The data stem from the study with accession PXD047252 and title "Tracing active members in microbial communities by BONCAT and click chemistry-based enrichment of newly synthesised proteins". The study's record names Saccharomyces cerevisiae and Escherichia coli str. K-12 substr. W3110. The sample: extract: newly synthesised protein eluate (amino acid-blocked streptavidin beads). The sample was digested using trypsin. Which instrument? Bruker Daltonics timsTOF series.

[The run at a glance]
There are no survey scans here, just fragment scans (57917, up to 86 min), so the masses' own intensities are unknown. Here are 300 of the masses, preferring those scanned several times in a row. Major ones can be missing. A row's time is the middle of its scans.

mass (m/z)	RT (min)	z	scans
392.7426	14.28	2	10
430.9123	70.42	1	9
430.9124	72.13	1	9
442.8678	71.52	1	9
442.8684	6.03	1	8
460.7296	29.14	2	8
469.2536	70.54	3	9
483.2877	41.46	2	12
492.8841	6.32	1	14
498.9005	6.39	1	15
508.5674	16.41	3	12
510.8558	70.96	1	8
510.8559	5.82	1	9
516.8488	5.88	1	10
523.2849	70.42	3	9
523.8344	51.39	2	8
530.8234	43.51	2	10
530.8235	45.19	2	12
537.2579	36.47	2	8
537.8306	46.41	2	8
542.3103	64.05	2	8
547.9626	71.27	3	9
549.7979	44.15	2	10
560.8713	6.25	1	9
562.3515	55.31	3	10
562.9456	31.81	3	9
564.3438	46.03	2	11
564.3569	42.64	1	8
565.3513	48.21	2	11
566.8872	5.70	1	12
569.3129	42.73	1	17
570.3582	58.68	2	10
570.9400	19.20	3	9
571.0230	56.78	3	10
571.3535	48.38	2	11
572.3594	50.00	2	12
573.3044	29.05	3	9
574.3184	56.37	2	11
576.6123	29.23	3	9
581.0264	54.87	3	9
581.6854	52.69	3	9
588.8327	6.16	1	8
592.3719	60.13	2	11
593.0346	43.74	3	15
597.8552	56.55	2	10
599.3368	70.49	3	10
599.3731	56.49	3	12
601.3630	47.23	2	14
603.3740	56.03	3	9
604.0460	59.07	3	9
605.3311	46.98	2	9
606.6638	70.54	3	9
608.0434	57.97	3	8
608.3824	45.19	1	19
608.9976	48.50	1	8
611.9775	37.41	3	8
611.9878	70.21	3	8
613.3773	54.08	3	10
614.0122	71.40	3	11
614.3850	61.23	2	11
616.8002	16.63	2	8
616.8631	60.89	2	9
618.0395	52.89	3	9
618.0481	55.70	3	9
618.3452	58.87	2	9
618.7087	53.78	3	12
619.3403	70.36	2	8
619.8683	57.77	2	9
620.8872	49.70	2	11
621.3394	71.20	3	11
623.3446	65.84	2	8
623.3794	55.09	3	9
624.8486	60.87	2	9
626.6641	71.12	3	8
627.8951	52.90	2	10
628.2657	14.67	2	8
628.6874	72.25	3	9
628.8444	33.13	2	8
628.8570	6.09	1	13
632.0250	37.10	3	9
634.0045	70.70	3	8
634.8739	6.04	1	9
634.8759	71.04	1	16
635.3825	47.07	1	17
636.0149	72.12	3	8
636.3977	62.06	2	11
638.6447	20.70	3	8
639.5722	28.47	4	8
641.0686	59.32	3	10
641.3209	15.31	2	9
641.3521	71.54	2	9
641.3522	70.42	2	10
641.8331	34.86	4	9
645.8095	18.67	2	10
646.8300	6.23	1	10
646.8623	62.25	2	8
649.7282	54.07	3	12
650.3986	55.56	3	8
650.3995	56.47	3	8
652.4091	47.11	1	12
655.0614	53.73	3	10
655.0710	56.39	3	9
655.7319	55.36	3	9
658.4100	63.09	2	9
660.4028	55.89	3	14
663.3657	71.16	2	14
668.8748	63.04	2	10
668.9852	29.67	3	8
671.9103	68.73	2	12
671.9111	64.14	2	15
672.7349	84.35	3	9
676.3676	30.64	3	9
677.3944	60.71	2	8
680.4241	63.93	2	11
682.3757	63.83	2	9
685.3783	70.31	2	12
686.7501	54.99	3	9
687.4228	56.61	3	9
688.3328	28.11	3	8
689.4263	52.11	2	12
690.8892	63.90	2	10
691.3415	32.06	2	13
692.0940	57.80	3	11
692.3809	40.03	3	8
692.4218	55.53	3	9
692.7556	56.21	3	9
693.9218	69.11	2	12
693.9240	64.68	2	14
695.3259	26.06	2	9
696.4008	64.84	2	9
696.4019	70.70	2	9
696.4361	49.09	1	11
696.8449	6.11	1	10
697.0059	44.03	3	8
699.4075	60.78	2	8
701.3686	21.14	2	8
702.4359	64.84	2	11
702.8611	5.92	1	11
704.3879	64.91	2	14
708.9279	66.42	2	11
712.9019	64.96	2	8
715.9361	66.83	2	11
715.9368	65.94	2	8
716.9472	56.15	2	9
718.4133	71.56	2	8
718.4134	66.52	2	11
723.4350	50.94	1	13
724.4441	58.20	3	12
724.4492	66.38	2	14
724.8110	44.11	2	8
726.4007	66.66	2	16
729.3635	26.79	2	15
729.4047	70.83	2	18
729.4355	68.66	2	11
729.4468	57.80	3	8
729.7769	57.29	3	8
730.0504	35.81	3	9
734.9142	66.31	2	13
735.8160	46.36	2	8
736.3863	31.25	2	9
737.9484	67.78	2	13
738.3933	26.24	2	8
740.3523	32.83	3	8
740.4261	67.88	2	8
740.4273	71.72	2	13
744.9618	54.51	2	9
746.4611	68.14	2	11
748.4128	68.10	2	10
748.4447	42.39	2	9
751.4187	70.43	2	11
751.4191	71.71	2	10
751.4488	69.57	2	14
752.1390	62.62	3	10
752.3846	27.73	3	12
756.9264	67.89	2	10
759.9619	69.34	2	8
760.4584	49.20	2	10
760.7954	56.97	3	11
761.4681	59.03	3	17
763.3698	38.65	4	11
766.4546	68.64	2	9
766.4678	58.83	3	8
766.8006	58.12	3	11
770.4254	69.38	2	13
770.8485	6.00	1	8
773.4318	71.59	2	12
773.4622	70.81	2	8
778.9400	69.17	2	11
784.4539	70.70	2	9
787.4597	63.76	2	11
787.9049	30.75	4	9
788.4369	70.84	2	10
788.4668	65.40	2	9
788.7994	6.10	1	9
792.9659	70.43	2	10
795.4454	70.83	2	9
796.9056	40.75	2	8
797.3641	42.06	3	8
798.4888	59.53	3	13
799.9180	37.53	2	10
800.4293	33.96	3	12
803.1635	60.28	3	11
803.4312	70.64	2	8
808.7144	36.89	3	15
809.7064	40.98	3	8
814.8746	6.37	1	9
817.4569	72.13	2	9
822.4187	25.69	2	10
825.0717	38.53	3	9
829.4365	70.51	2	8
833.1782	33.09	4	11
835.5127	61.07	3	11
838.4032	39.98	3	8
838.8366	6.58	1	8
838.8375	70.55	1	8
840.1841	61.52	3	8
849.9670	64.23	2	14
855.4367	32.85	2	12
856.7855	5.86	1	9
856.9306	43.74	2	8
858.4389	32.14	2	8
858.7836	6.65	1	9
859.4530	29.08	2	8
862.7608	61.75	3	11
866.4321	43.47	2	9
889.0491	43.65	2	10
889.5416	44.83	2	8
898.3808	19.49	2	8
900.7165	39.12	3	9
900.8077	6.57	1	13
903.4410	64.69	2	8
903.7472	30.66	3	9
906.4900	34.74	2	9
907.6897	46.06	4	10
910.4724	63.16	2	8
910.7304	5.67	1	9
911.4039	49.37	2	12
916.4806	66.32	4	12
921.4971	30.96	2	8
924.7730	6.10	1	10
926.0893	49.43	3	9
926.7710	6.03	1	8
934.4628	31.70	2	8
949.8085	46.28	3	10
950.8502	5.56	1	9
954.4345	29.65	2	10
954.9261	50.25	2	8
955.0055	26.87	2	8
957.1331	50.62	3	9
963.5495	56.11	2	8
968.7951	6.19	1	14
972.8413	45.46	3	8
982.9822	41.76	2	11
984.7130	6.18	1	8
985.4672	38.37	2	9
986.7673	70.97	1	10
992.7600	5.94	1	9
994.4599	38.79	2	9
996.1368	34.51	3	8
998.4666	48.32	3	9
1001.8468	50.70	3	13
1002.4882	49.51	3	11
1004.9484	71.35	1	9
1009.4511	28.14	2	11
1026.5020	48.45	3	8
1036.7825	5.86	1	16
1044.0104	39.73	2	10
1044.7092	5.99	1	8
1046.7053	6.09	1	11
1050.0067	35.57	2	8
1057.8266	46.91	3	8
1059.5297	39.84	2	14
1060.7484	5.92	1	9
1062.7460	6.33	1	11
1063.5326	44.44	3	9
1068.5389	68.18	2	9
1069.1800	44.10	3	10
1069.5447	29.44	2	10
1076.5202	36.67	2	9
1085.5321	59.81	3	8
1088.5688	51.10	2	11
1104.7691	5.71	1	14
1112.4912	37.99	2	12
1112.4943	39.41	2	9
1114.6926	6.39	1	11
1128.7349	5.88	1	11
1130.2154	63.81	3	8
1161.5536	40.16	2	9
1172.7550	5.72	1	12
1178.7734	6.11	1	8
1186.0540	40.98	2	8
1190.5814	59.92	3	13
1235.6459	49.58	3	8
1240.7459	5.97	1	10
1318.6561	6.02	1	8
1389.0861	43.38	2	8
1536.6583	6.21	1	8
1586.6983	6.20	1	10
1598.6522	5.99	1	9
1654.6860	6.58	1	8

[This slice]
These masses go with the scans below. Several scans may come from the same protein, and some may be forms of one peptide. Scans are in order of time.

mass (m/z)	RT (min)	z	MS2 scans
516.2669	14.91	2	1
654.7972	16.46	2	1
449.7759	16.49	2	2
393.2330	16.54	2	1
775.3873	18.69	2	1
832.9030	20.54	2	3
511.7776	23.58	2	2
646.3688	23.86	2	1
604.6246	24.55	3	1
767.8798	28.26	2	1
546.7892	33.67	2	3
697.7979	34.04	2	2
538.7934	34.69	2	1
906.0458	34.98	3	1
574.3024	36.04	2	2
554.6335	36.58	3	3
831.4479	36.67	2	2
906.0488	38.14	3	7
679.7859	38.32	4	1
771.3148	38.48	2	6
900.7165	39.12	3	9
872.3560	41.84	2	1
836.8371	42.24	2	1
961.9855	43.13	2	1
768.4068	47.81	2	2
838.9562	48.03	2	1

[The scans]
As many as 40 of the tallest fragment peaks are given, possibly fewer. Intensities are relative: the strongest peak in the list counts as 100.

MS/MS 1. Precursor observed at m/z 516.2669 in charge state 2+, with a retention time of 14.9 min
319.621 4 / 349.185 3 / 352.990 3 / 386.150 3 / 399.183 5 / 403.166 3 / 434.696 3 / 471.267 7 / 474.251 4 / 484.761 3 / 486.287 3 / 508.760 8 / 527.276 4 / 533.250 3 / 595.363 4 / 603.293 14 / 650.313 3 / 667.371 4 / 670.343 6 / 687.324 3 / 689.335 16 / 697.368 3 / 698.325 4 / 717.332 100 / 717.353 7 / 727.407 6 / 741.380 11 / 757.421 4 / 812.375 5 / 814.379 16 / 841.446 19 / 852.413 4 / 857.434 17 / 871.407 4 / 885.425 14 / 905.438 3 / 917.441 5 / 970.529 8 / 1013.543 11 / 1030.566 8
Fragment matches:
  603.293 b5
  717.332 b6 +N
  814.379 b7 +P
  885.425 b8 +A
  386.150 b3-NH3
  399.183 b7-NH3²⁺
  434.696 b8-NH3²⁺
  689.335 a6
  857.434 a8
  471.267 internal-RLSN
Peptide candidates:
- MDRLSNPAK: high, 90%

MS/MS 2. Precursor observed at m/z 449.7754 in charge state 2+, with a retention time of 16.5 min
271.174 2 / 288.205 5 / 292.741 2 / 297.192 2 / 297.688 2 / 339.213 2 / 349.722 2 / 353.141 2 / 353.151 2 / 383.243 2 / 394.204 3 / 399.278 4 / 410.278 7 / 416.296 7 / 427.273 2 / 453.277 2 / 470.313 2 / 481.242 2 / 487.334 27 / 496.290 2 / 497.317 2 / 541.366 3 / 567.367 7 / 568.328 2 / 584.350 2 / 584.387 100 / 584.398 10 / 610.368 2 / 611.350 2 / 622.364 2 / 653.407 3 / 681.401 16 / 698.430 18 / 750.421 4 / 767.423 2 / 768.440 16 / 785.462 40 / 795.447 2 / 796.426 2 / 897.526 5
Fragment matches:
  288.205 y2 +LR
  416.296 y3 +K
  487.334 y4 +A
  584.387 y5 +P
  698.430 y6 +N
  349.722 y6²⁺
  785.462 y7 +S
  611.350 b6
  271.174 y2-NH3
  470.313 y4-NH3
  681.401 y6-NH3
  768.440 y7-NH3
  394.204 b4-H2O
  297.192 internal-PAK
  410.278 internal-PAKL
Peptide candidates:
- LSNPAKLR: very high, 99%

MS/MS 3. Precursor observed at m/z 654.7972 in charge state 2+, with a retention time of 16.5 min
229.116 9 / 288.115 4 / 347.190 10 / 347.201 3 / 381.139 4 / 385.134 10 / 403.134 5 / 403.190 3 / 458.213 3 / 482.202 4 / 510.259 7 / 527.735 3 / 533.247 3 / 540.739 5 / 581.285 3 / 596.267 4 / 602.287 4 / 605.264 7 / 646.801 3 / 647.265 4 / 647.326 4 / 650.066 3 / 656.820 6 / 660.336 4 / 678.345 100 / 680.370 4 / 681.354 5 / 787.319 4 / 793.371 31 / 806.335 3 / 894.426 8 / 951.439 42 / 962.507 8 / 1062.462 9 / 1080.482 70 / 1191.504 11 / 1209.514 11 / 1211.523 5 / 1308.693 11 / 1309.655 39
Fragment matches:
  347.190 y3 +AEK
  510.259 y4 +Y
  581.285 y5 +A
  678.345 y6 +P
  793.371 y7 +D
  894.426 y8 +T
  951.439 y9 +G
  1080.482 y10 +E
  540.739 y10²⁺
  1209.514 y11 +E
  605.264 y11²⁺
  229.116 b2 +VE
  660.336 y6-H2O
  1062.462 y10-H2O
  1191.504 y11-H2O
  596.267 y11-H2O²⁺
  288.115 internal-EGT
Peptide candidates:
- VEEGTDPAYAEK: very high, 99%

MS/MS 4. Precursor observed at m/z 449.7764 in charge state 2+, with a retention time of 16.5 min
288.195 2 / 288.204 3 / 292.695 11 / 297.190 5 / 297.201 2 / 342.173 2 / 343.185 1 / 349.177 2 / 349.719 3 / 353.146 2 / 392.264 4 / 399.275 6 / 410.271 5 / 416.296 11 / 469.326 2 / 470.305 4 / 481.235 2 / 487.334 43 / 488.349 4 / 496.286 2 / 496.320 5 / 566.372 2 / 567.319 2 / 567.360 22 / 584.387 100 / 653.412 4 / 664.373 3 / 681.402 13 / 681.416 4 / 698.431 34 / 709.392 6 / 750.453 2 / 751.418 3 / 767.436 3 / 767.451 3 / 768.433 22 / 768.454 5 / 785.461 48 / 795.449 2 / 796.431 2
Same precursor as scan 2 and at about the same time. The peaks in common include scan 2's y2, y3, y4, y5, y6, y6²⁺ and y7.
Fragment matches:
  288.204 y2 +LR
  416.296 y3 +K
  487.334 y4 +A
  584.387 y5 +P
  292.695 y5²⁺
  698.431 y6 +N
  349.719 y6²⁺
  785.461 y7 +S
  399.275 y3-NH3
  469.326 y4-H2O
  470.305 y4-NH3
  567.360 y5-NH3
  681.402 y6-NH3
  767.451 y7-H2O
  768.433 y7-NH3
  297.190 internal-PAK
Peptide candidates:
- LSNPAKLR: very high, 99%

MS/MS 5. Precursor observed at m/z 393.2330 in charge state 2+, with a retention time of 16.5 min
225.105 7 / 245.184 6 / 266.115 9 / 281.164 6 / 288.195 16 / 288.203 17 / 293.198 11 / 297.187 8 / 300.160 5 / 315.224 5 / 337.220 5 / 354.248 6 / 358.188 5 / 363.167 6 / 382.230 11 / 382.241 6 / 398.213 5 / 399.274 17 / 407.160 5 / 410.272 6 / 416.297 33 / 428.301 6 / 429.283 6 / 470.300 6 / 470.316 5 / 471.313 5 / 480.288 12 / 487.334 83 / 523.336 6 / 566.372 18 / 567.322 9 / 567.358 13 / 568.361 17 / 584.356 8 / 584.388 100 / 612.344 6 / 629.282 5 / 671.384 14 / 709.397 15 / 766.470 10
Compared with scan 2, the neutral mass is about 113.08 Da lighter. Recurring here: scan 2's y2, y3, y4 and y5.
Fragment matches:
  288.203 y2 +LR
  416.297 y3 +K
  487.334 y4 +A
  584.388 y5 +P
  399.274 y3-NH3
  470.316 y4-NH3
  567.358 y5-NH3
Peptide candidates:
- SNPAKLR: very high, 98%

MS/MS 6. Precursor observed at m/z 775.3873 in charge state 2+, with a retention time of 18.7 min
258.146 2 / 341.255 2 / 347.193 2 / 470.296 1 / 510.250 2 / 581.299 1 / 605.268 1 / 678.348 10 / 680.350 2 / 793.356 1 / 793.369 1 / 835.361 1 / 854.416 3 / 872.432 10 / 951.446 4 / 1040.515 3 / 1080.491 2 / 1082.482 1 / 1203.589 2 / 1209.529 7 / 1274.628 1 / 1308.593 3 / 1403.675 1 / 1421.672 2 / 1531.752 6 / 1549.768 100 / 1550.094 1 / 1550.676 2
Relative to scan 3, this peptide measures about 241.18 Da heavier. The peaks in common include scan 3's y4, y5, y6, y7, y9, y10, y11 and y11²⁺. Moved by the same mass: scan 3's b2 to 470.296 (b4 here).
Fragment matches:
  347.193 y3 +AEK
  510.250 y4 +Y
  581.299 y5 +A
  678.348 y6 +P
  793.369 y7 +D
  951.446 y9 +GT
  1080.491 y10 +E
  1209.529 y11 +E
  605.268 y11²⁺
  1308.593 y12 +V
  1421.672 y13 +L
  341.255 b3 +KLV
  470.296 b4 +E
  872.432 b8
  1040.515 b10 +PA
  1203.589 b11 +Y
  1274.628 b12 +A
  1403.675 b13 +E
  258.146 y2-H2O
  854.416 b8-H2O
  1549.768 prec
Peptide candidates:
- KLVEEGTDPAYAEK: very high, 99%

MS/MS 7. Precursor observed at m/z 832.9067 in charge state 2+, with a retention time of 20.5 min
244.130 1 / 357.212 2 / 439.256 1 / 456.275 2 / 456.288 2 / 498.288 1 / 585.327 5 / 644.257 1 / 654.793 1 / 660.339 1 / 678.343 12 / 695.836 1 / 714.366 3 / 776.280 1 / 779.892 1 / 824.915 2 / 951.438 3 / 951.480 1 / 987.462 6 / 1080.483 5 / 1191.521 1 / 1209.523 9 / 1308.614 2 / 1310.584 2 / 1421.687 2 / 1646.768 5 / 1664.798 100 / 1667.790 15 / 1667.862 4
Relative to scan 6, this peptide measures about 115.04 Da heavier. Shared peaks include scan 6's y6, y9, y10, y11, y12 and y13. Shifted by that mass: scan 6's b3 to 456.288 (b4 here), b4 to 585.327 (b5 here), b8 to 987.462 (b9 here).
Fragment matches:
  678.343 y6
  951.438 y9 +GTD
  1080.483 y10 +E
  1209.523 y11 +E
  1308.614 y12 +V
  654.793 y12²⁺
  1421.687 y13 +L
  244.130 b2 +DK
  357.212 b3 +L
  456.288 b4 +V
  585.327 b5 +E
  714.366 b6 +E
  987.462 b9 +GTD
  660.339 y6-H2O
  1191.521 y11-H2O
  439.256 b4-NH3
  1664.798 prec
Peptide candidates:
- DKLVEEGTDPAYAEK: high, 90%

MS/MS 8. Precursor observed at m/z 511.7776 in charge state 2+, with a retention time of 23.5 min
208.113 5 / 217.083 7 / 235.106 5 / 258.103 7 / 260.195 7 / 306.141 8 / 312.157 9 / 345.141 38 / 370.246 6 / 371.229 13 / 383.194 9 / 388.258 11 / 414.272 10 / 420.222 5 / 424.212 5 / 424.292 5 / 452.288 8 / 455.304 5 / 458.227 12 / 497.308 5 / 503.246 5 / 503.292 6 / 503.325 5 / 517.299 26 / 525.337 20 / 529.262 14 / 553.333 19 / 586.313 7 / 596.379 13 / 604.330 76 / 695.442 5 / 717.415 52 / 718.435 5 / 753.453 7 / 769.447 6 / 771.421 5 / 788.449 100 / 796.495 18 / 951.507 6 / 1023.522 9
Fragment matches:
  260.195 y2 +LK
  388.258 y3 +Q
  517.299 y4 +E
  604.330 y5 +S
  717.415 y6 +L
  788.449 y7 +A
  951.507 y8 +Y
  235.106 b2 +AY
  306.141 b3 +A
  370.246 y3-H2O
  371.229 y3-NH3
  586.313 y5-H2O
  771.421 y7-NH3
  217.083 internal-SE
  345.141 internal-SEQ
  458.227 internal-LSEQ
Peptide candidates:
- AYALSEQLK: very high, 99%

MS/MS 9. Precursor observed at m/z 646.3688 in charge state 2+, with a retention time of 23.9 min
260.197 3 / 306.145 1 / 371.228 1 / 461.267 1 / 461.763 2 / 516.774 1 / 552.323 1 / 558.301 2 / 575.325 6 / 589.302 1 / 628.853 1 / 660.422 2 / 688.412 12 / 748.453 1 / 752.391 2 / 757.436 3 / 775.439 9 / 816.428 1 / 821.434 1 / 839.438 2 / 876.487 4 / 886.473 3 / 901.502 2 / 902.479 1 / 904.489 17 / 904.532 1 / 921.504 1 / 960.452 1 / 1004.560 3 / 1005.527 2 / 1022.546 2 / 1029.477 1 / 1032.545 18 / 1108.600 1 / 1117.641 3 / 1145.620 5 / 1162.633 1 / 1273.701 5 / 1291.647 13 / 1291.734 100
Fragment matches:
  260.197 y2 +LK
  1022.546 y9
  575.325 b5
  688.412 b6 +L
  775.439 b7 +S
  904.489 b8 +E
  1032.545 b9 +Q
  516.774 b9²⁺
  1145.620 b10 +L
  371.228 y3-NH3
  1005.527 y9-NH3
  558.301 b5-NH3
  757.436 b7-H2O
  886.473 b8-H2O
  876.487 a8
  1291.734 prec
  306.145 internal-AYA
Peptide candidates:
- LRAYALSEQLK: very high, 99%

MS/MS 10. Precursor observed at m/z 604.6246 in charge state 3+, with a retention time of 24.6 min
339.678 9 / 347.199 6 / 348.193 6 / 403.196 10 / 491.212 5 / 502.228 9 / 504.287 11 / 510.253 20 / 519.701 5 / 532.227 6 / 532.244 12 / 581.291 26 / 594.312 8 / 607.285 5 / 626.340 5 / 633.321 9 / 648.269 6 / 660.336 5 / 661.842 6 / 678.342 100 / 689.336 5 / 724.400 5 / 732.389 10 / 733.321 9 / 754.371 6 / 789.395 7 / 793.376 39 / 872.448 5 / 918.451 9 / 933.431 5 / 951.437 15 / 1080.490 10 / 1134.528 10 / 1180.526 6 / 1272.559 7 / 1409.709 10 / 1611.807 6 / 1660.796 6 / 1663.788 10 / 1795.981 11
Against scan 7, the neutral mass is about 147.05 Da heavier. The peaks in common include that scan's y6, y9 and y10. Shifted by that mass: scan 7's b5 to 732.389 (b6 here), b9 to 1134.528 (b10 here).
Fragment matches:
  347.199 y3 +AEK
  510.253 y4 +Y
  581.291 y5 +A
  678.342 y6 +P
  339.678 y6²⁺
  793.376 y7 +D
  951.437 y9 +GT
  1080.490 y10 +E
  504.287 b4
  732.389 b6 +VE
  918.451 b8 +EG
  1134.528 b10 +TD
  660.336 y6-H2O
  933.431 y9-H2O
  532.227 y10-NH3²⁺
  607.285 b11-H2O²⁺
  403.196 internal-PAYA
Peptide candidates:
- FDKLVEEGTDPAYAEK: very high, 98%

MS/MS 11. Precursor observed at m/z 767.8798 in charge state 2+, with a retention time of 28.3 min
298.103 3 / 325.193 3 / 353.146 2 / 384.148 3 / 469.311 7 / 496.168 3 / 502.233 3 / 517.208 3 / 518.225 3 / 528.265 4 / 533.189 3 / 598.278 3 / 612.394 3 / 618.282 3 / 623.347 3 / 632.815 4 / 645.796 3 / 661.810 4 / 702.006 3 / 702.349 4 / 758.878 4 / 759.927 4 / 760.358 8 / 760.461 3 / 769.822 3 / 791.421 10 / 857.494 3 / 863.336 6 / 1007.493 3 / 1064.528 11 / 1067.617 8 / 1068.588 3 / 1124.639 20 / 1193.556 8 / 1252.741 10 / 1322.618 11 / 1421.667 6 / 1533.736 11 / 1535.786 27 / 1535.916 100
Fragment matches:
  623.347 y5
  791.421 y7 +PA
  1007.493 y9 +TD
  1064.528 y10 +G
  1193.556 y11 +E
  1322.618 y12 +E
  661.810 y12²⁺
  1421.667 y13 +V
  528.265 b5
  702.349 b13²⁺
  758.878 prec-H2O²⁺
Peptide candidates:
- LVEEGTDPAYAEKL: very high, 99%

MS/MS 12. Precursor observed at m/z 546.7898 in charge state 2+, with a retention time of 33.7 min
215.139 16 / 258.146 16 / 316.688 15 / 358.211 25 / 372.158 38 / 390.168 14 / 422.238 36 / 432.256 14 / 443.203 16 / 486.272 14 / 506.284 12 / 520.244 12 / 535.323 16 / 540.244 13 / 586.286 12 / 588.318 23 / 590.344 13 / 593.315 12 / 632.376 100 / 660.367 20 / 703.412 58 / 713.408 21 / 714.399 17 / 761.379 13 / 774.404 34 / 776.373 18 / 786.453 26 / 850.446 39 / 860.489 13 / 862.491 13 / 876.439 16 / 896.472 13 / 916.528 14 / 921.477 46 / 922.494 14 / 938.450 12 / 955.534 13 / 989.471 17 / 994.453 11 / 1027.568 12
Fragment matches:
  422.238 y3 +FQK
  535.323 y4 +L
  632.376 y5 +P
  316.688 y5²⁺
  703.412 y6 +A
  850.446 y7 +M[+15.9949]
  390.168 b3 +EIM[+15.9949]
  258.146 y2-NH3
  786.453 y7-CH4SO
  372.158 b3-H2O
  540.244 b5-H2O
  215.139 a2
  358.211 internal-PLF
  486.272 internal-PLFQ
Peptide candidates:
- EIM[+15.9949]APLFQK: very high, 99%

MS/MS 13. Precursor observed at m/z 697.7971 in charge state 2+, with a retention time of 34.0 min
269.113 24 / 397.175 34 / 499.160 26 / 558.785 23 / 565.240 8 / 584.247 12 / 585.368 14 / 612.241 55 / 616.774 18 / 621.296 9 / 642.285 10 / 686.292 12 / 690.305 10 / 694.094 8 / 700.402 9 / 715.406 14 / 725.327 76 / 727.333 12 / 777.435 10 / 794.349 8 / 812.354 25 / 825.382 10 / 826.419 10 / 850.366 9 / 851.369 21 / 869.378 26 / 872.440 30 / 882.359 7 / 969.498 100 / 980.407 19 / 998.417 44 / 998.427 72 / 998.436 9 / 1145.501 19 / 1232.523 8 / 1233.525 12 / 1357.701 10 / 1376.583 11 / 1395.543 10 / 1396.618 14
Fragment matches:
  397.175 y4
  499.160 b4
  612.241 b5 +I
  725.327 b6 +I
  812.354 b7 +S
  869.378 b8 +G
  998.427 b9 +E
  1145.501 b10 +F
  1232.523 b11 +S
  616.774 b11²⁺
  794.349 b7-H2O
  851.369 b8-H2O
  980.407 b9-H2O
  584.247 a5
  1233.525 b11 13C
Peptide candidates:
- HMDDIISGEFSSG: very high, 99%

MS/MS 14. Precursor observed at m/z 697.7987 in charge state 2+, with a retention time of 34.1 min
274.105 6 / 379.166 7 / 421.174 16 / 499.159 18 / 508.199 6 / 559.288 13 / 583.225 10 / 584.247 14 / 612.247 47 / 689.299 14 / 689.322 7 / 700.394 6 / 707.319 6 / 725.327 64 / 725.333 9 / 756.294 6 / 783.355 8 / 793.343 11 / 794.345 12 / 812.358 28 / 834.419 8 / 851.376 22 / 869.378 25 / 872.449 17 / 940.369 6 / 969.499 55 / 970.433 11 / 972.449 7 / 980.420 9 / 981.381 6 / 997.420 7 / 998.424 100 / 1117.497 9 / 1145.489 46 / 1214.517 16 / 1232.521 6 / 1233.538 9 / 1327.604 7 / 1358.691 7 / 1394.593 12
The same precursor as scan 13 and at about the same time. Recurring here: scan 13's b4, b5, b6, b7, b8, b9, b10 and b11.
Fragment matches:
  783.355 y8
  499.159 b4
  612.247 b5 +I
  725.327 b6 +I
  812.358 b7 +S
  869.378 b8 +G
  998.424 b9 +E
  1145.489 b10 +F
  1232.521 b11 +S
  508.199 y5-H2O
  707.319 b6-H2O
  794.345 b7-H2O
  851.376 b8-H2O
  980.420 b9-H2O
  1214.517 b11-H2O
  584.247 a5
  970.433 a9
  1117.497 a10
  1394.593 prec
  274.105 internal-SGE
  421.174 internal-SGEF
Peptide candidates:
- HMDDIISGEFSSG: very high, 99%

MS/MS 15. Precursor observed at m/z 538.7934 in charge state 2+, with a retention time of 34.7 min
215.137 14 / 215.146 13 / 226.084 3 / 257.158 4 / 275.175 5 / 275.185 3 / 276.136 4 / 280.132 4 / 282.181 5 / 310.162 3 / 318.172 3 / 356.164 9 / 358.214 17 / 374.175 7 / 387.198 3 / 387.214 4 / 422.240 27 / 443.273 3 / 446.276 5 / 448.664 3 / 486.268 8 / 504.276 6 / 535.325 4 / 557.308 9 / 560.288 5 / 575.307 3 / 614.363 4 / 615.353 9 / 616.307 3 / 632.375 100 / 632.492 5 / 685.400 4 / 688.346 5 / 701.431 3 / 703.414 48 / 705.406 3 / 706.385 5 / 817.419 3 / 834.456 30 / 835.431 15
Relative to scan 12, the neutral mass is about 15.99 Da lighter. The peaks in common include scan 12's y3, y4, y5 and y6. Shifted by that mass: scan 12's b3 to 374.175, y7 to 834.456.
Fragment matches:
  275.175 y2 +QK
  422.240 y3 +F
  535.325 y4 +L
  632.375 y5 +P
  703.414 y6 +A
  834.456 y7 +M
  374.175 b3 +EIM
  615.353 y5-NH3
  356.164 b3-H2O
  215.137 a2
  276.136 internal-FQ
  282.181 internal-APL
  358.214 internal-PLF
  486.268 internal-PLFQ
Peptide candidates:
- EIMAPLFQK: very high, 99%

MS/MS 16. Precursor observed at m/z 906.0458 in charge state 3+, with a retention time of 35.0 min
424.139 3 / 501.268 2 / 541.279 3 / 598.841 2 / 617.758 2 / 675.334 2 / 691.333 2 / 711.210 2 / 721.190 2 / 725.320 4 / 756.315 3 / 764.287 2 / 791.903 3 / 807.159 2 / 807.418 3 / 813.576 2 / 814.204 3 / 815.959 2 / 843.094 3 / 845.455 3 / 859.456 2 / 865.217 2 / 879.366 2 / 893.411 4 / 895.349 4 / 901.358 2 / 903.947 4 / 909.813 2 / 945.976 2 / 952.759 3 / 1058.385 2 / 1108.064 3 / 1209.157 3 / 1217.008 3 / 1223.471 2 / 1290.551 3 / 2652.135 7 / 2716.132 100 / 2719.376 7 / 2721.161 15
Fragment matches:
  725.320 b6
  2716.132 prec
Peptide candidates:
- HMDDIISGEFSSGMM[+15.9949]ADWANDDKK: very low, 30%
- HMDDIISGEFSSGM[+15.9949]MADWANDDKK: very low, 25%
- none of these: low, 45%
Too few site-determining ions to place the modification firmly.

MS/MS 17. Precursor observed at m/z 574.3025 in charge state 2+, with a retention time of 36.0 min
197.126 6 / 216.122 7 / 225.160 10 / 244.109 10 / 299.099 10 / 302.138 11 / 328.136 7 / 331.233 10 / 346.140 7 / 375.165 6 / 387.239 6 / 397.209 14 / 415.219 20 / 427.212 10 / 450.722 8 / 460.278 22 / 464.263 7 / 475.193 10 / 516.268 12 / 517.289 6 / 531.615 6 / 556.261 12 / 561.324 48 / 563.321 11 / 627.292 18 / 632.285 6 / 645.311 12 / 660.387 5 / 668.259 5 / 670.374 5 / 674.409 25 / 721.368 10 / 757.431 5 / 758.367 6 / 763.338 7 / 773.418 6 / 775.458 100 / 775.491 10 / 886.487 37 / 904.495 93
Fragment matches:
  331.233 y3 +ALK
  460.278 y4 +E
  561.324 y5 +T
  674.409 y6 +I
  775.458 y7 +T
  904.495 y8 +E
  244.109 b2 +GW
  886.487 y8-H2O
  415.219 internal-ITEA
Peptide candidates:
- GWETITEALK: very high, 99%

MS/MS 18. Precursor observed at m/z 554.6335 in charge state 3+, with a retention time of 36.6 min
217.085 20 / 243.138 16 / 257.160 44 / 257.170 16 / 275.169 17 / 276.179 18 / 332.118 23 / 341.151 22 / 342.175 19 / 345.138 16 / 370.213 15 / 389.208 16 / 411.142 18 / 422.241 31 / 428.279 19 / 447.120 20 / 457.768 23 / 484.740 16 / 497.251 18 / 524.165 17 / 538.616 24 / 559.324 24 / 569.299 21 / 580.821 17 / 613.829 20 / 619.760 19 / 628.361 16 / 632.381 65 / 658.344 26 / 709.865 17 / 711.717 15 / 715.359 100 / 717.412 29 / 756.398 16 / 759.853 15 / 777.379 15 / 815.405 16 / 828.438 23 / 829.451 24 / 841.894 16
Relative to scan 15, this peptide measures about 585.31 Da heavier. The peaks in common include that scan's y2, y3 and y5.
Fragment matches:
  275.169 y2 +QK
  422.241 y3 +F
  632.381 y5 +PL
  217.085 b2 +SE
  345.138 b3 +Q
  715.359 b6 +LKE
  828.438 b7 +I
  257.160 y2-H2O
  569.299 b5-NH3
Peptide candidates:
- SEQLKEIMAPLFQK: very high, 99%

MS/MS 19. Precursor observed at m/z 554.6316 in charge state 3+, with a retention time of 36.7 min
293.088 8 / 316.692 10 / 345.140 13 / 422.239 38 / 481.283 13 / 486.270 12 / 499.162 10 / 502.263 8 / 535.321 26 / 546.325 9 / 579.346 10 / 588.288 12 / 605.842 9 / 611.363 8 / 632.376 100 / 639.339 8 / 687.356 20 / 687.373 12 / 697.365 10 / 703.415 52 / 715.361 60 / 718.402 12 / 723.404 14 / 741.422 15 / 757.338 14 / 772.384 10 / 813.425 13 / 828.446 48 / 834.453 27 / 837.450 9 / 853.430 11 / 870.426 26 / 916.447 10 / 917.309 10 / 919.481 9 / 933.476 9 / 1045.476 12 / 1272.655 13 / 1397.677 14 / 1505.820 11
The same precursor as scan 18 and at about the same time. Shared peaks include scan 18's b3, b6, b7, y3 and y5.
Fragment matches:
  422.239 y3 +FQK
  535.321 y4 +L
  632.376 y5 +P
  316.692 y5²⁺
  703.415 y6 +A
  834.453 y7 +M
  345.140 b3 +SEQ
  715.361 b6 +LKE
  828.446 b7 +I
  486.270 internal-PLFQ
Peptide candidates:
- SEQLKEIMAPLFQK: very high, 99%

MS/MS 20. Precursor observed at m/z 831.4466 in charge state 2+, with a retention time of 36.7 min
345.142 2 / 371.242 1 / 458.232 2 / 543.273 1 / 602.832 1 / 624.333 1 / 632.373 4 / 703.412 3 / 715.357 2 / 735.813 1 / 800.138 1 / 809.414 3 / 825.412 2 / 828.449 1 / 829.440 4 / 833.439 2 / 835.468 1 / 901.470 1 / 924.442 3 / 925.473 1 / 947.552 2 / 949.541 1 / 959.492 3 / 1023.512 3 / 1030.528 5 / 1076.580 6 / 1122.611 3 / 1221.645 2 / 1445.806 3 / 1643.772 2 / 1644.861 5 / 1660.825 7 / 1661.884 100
Same neutral mass as scan 18, in a different charge state and at about the same time. The peaks in common include scan 18's b3, b6, b7 and y5.
Fragment matches:
  632.373 y5
  703.412 y6 +A
  947.552 y8 +IM
  1076.580 y9 +E
  602.832 y10²⁺ +K
  1445.806 y12 +QL
  345.142 b3 +SEQ
  458.232 b4 +L
  715.357 b6 +KE
  828.449 b7 +I
  959.492 b8 +M
  1030.528 b9 +A
Peptide candidates:
- SEQLKEIMAPLFQK: very high, 99%

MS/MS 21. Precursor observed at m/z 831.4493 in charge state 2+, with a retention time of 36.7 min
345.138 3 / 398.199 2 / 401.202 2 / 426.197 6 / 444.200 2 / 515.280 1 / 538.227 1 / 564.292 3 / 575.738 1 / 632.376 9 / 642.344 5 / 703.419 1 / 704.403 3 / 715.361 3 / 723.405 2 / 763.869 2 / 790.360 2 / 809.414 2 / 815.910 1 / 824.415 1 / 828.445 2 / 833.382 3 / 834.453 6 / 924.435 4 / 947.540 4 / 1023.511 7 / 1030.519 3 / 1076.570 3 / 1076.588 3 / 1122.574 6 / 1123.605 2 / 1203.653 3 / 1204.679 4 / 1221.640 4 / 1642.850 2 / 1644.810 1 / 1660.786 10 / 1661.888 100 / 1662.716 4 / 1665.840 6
The same neutral mass as scan 18, at another charge and at about the same time. Shared peaks include that scan's b3, b6, b7 and y5.
Fragment matches:
  632.376 y5
  703.419 y6 +A
  834.453 y7 +M
  947.540 y8 +I
  1076.588 y9 +E
  1204.679 y10 +K
  723.405 y12²⁺ +QL
  345.138 b3 +SEQ
  715.361 b6 +LKE
  828.445 b7 +I
  1030.519 b9 +MA
  564.292 b10²⁺ +P
  1661.888 prec
Peptide candidates:
- SEQLKEIMAPLFQK: very high, 99%

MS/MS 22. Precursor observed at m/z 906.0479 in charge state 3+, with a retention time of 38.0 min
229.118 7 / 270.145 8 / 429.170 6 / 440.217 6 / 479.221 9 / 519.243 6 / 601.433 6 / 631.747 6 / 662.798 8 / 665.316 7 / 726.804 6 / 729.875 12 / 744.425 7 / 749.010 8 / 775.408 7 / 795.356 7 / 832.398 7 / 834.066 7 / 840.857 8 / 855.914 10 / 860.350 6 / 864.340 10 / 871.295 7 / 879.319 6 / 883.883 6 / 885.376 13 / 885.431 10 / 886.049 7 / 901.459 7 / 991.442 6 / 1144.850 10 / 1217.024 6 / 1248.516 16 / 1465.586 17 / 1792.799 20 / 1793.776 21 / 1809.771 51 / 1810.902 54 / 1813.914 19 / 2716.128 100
Fragment matches:
  991.442 y8
  662.798 y11²⁺ +MMA
  885.376 b8
  1248.516 b11 +EFS
  2716.128 prec
Peptide candidates:
- HM[+15.9949]DDIISGEFSSGMMADWANDDKK: low, 60%
- none of these: low, 40%

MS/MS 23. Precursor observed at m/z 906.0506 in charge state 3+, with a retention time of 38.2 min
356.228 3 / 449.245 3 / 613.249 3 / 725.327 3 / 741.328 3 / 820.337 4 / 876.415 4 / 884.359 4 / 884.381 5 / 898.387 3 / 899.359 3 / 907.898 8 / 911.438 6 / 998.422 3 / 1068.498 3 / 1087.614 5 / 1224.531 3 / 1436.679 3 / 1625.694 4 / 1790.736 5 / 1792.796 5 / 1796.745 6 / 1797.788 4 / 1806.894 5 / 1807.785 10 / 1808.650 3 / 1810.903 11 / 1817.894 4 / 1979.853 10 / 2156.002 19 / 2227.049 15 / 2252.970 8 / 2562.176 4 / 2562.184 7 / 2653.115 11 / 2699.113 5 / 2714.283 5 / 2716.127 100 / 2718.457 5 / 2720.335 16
Fragment matches:
  876.415 y7
  1224.531 y22²⁺
  725.327 b6
  998.422 b9 +SGE
  2716.127 prec
Peptide candidates:
- HMDDIISGEFSSGMM[+15.9949]ADWANDDKK: very low, 30%
- HMDDIISGEFSSGM[+15.9949]MADWANDDKK: very low, 30%
- none of these: low, 40%
Too few site-determining ions to place the modification firmly.

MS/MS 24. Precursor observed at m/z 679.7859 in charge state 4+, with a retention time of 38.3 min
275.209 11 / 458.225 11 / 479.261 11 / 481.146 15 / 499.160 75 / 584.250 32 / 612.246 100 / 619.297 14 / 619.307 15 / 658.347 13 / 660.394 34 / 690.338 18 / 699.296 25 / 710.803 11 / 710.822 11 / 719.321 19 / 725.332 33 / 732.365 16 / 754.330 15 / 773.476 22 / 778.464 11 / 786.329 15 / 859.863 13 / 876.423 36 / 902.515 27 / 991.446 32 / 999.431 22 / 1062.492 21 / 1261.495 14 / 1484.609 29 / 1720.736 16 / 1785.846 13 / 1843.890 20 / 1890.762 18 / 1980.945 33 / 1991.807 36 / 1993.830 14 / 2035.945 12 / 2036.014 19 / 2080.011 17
Compared with scan 14, the neutral mass is about 1321.53 Da heavier. Recurring here: scan 14's b4, b5 and b6.
Fragment matches:
  275.209 y2 +KK
  619.307 y5 +NDD
  690.338 y6 +A
  876.423 y7 +W
  991.446 y8 +D
  1062.492 y9 +A
  699.296 y12²⁺ +GM[+15.9949]M
  1484.609 y13 +S
  786.329 y14²⁺ +S
  859.863 y15²⁺ +F
  1991.807 y18 +SGE
  499.160 b4
  612.246 b5 +I
  725.332 b6 +I
  754.330 y14-CH4SO²⁺
  481.146 b4-H2O
  584.250 a5
Peptide candidates:
- HMDDIISGEFSSGM[+15.9949]MADWANDDKK: low, 50%
- HMDDIISGEFSSGMM[+15.9949]ADWANDDKK: low, 45%
Too few site-determining ions to place the modification firmly.

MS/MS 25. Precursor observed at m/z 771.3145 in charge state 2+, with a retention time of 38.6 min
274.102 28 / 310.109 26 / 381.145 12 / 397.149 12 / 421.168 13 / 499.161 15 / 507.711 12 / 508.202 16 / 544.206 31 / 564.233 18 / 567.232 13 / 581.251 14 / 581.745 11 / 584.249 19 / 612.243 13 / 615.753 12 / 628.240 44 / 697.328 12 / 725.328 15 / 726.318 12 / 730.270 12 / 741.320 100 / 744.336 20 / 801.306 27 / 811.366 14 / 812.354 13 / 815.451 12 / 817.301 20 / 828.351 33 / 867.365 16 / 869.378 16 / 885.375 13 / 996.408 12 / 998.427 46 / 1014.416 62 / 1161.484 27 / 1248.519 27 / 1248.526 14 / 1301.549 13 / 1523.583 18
Fragment matches:
  381.145 y4
  801.306 y8
  628.240 b5
  741.320 b6 +I
  828.351 b7 +S
  885.375 b8 +G
  1014.416 b9 +E
  507.711 b9²⁺
  1161.484 b10 +F
  581.251 b10²⁺
  1248.519 b11 +S
  867.365 b8-H2O
  996.408 b9-H2O
  615.753 b11-H2O²⁺
  274.102 internal-SGE
  421.168 internal-SGEF
Peptide candidates:
- HM[+15.9949]DDIISGEFSSGM: very high, 99%

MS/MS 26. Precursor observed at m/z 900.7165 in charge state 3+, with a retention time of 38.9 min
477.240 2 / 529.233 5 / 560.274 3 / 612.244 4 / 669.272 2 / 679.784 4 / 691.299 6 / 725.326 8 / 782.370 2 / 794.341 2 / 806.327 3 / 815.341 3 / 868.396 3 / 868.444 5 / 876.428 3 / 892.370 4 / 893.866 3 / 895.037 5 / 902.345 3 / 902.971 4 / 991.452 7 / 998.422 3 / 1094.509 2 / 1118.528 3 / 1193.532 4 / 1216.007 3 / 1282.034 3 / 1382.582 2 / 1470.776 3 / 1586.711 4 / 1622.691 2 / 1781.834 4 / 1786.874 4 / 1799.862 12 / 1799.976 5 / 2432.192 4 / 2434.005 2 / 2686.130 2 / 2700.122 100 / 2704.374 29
Compared with scan 14, this peptide measures about 1305.54 Da heavier. The peaks in common include scan 14's b5, b6 and b9.
Fragment matches:
  876.428 y7
  991.452 y8 +D
  1193.532 y10 +MA
  691.299 y12²⁺ +GM
  1282.034 y23²⁺
  612.244 b5
  725.326 b6 +I
  998.422 b9 +SGE
  794.341 b7-H2O
  679.784 b13-H2O²⁺
  895.037 prec-NH3³⁺
Peptide candidates:
- HMDDIISGEFSSGMMADWANDDKK: high, 90%

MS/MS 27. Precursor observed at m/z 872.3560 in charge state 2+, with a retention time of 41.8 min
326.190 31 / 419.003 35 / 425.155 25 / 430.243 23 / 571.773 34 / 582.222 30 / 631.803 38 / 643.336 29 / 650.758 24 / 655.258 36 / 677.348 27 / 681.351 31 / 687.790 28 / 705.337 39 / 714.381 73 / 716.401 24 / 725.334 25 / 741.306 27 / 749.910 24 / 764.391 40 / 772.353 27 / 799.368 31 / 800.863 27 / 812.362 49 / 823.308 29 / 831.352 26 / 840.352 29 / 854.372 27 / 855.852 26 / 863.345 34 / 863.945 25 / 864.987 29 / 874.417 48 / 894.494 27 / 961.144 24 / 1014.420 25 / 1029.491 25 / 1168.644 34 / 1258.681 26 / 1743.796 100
Fragment matches:
  425.155 y4
  725.334 b6
  812.362 b7 +S
  840.352 prec-CH4SO²⁺
  863.345 prec-H2O²⁺
Peptide candidates:
- HMDDIISGEFSSGM[+15.9949]MA: low, 40%
- HMDDIISGEFSSGMM[+15.9949]A: very low, 20%
- none of these: low, 40%
Too few site-determining ions to place the modification firmly.

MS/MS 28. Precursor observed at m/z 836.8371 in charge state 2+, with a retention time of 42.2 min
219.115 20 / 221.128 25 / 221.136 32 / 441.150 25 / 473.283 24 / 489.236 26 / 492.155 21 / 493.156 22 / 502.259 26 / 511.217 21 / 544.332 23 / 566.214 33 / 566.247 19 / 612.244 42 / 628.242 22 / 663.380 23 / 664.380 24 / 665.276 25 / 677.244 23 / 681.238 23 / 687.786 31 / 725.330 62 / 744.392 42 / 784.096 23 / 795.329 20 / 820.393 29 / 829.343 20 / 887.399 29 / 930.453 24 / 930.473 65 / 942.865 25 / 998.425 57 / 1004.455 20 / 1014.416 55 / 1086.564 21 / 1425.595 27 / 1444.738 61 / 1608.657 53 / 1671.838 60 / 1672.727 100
Compared with scan 14, this peptide measures about 278.08 Da heavier. The peaks in common include scan 14's b5, b6 and b9.
Fragment matches:
  441.150 y4
  612.244 b5
  725.330 b6 +I
  998.425 b9 +SGE
Peptide candidates:
- HMDDIISGEFSSGM[+15.9949]M: moderate, 75%
- HMDDIISGEFSSGMM[+15.9949]: very low, 5%
- none of these: very low, 20%
Too few site-determining ions to place the modification firmly.

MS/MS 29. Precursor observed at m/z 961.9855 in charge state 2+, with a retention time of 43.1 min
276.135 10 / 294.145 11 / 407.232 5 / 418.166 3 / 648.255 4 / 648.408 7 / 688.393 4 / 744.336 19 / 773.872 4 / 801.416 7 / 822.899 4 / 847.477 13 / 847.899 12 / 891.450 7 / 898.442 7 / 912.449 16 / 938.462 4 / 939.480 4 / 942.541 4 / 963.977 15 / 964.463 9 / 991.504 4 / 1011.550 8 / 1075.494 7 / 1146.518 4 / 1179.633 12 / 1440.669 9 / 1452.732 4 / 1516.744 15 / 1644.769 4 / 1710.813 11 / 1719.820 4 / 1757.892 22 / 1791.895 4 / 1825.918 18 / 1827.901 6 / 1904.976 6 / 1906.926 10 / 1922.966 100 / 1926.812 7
Relative to scan 11, this peptide measures about 388.21 Da heavier. Moved by the same mass: that scan's y5 to 1011.550 (y8 here), y7 to 1179.633 (y10 here), y10 to 1452.732 (y13 here), y12 to 1710.813 (y15 here).
Fragment matches:
  294.145 y2 +QF
  407.232 y3 +I
  648.408 y5 +KL
  1011.550 y8 +YAE
  1179.633 y10 +PA
  1452.732 y13 +GTD
  1710.813 y15 +EE
  744.336 b7
  1075.494 b10 +PAY
  1146.518 b11 +A
  1516.744 b14 +EKL
  1757.892 b16 +IQ
  276.135 y2-H2O
  1791.895 y16-H2O
  1922.966 prec
Peptide candidates:
- LVEEGTDPAYAEKLIQF: very high, 99%

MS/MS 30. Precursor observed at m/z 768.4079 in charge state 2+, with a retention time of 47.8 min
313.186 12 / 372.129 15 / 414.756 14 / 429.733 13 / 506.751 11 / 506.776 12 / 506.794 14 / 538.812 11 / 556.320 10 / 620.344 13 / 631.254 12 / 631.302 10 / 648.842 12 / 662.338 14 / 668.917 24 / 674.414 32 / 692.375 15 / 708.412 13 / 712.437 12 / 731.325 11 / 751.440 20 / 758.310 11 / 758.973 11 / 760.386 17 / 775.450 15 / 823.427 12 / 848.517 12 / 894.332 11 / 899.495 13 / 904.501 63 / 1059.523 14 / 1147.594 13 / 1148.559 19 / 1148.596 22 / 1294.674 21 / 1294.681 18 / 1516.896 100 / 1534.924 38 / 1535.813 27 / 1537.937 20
Relative to scan 17, the neutral mass is about 388.21 Da heavier. The peaks in common include that scan's y6, y7 and y8.
Fragment matches:
  674.414 y6
  775.450 y7 +T
  904.501 y8 +E
  1147.594 y10 +GW
  1294.674 y11 +F
  1059.523 b9-NH3
  1535.813 prec
Peptide candidates:
- IQFGWETITEALK: high, 90%

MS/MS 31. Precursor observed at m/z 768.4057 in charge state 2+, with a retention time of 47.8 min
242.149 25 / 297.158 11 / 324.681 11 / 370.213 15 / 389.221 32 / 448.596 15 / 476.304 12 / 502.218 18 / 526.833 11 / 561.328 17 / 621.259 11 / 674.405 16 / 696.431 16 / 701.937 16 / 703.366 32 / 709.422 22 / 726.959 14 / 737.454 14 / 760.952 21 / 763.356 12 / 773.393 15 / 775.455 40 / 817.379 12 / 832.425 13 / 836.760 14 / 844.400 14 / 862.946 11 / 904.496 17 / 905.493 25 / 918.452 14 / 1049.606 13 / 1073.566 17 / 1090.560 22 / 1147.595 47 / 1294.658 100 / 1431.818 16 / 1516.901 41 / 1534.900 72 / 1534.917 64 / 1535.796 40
Same precursor as scan 30 and at about the same time. The peaks in common include that scan's y6, y7, y8, y10 and y11.
Fragment matches:
  561.328 y5
  674.405 y6 +I
  775.455 y7 +T
  904.496 y8 +E
  1090.560 y9 +W
  1147.595 y10 +G
  1294.658 y11 +F
  242.149 b2 +IQ
  389.221 b3 +F
  1073.566 y9-NH3
  844.400 b7-H2O
  1535.796 prec
Peptide candidates:
- IQFGWETITEALK: very high, 99%

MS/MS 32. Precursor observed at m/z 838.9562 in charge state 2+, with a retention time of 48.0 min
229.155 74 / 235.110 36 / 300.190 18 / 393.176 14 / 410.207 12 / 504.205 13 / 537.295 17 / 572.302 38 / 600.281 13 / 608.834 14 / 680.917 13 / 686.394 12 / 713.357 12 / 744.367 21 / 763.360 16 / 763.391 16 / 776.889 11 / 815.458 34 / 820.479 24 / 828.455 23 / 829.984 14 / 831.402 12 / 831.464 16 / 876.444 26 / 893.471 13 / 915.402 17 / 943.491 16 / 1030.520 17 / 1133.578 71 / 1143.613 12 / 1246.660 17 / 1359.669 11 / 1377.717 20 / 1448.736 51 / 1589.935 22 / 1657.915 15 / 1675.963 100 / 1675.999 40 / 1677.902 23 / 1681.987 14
Fragment matches:
  229.155 y2 +PL
  300.190 y3 +A
  686.394 y12²⁺
  235.110 b2 +AY
  763.360 b7
  876.444 b8 +L
  1133.578 b10 +KE
  1246.660 b11 +I
  1377.717 b12 +M
  1448.736 b13 +A
Peptide candidates:
- AYALSEQLKEIMAPL: high, 90%

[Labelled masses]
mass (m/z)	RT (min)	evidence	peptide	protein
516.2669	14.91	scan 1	MDRLSNPAK	ilvC
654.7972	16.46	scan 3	VEEGTDPAYAEK	ilvC
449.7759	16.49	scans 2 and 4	LSNPAKLR	ilvC
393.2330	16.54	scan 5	SNPAKLR	ilvC
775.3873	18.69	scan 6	KLVEEGTDPAYAEK	ilvC
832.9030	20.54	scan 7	DKLVEEGTDPAYAEK	ilvC
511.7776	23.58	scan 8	AYALSEQLK	ilvC
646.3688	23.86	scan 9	LRAYALSEQLK	ilvC
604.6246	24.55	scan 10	FDKLVEEGTDPAYAEK	ilvC
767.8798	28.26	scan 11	LVEEGTDPAYAEKL	ilvC
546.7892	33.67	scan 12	EIM[+15.9949]APLFQK	ilvC
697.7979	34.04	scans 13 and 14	HMDDIISGEFSSG	ilvC
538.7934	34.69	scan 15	EIMAPLFQK	ilvC
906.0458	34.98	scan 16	HMDDIISGEFSSGMM[+15.9949]ADWANDDKK (only a guess)	ilvC, if the peptide is right
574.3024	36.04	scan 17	GWETITEALK	ilvC
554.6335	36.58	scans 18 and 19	SEQLKEIMAPLFQK	ilvC
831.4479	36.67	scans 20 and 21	SEQLKEIMAPLFQK	ilvC
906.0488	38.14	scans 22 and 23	HM[+15.9949]DDIISGEFSSGMMADWANDDKK (uncertain)	ilvC, if the peptide is right
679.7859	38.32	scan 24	HMDDIISGEFSSGM[+15.9949]MADWANDDKK (site uncertain)	ilvC
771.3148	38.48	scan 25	HM[+15.9949]DDIISGEFSSGM	ilvC
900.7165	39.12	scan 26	HMDDIISGEFSSGMMADWANDDKK	ilvC
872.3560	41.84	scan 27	HMDDIISGEFSSGM[+15.9949]MA (only a guess)	ilvC, if the peptide is right
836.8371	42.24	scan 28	HMDDIISGEFSSGM[+15.9949]M (uncertain)	ilvC, if the peptide is right
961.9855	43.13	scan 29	LVEEGTDPAYAEKLIQF	ilvC
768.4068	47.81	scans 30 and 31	IQFGWETITEALK	ilvC
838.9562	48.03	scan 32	AYALSEQLKEIMAPL	ilvC

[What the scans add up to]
- Scans 1, 2, 3, 4, 5, 6, 7, 8, 9, 10, 11, 12, 13, 14, 15, 17, 18, 19, 20, 21, 24, 25, 26, 29, 30, 31 and 32: 19 peptides of Ketol-acid reductoisomerase (NADP(+)) (ilvC, P05793). These scans cover residues 237-266 and 274-326 of its 491 residues. Scans 16, 22, 23, 27 and 28 may belong here too.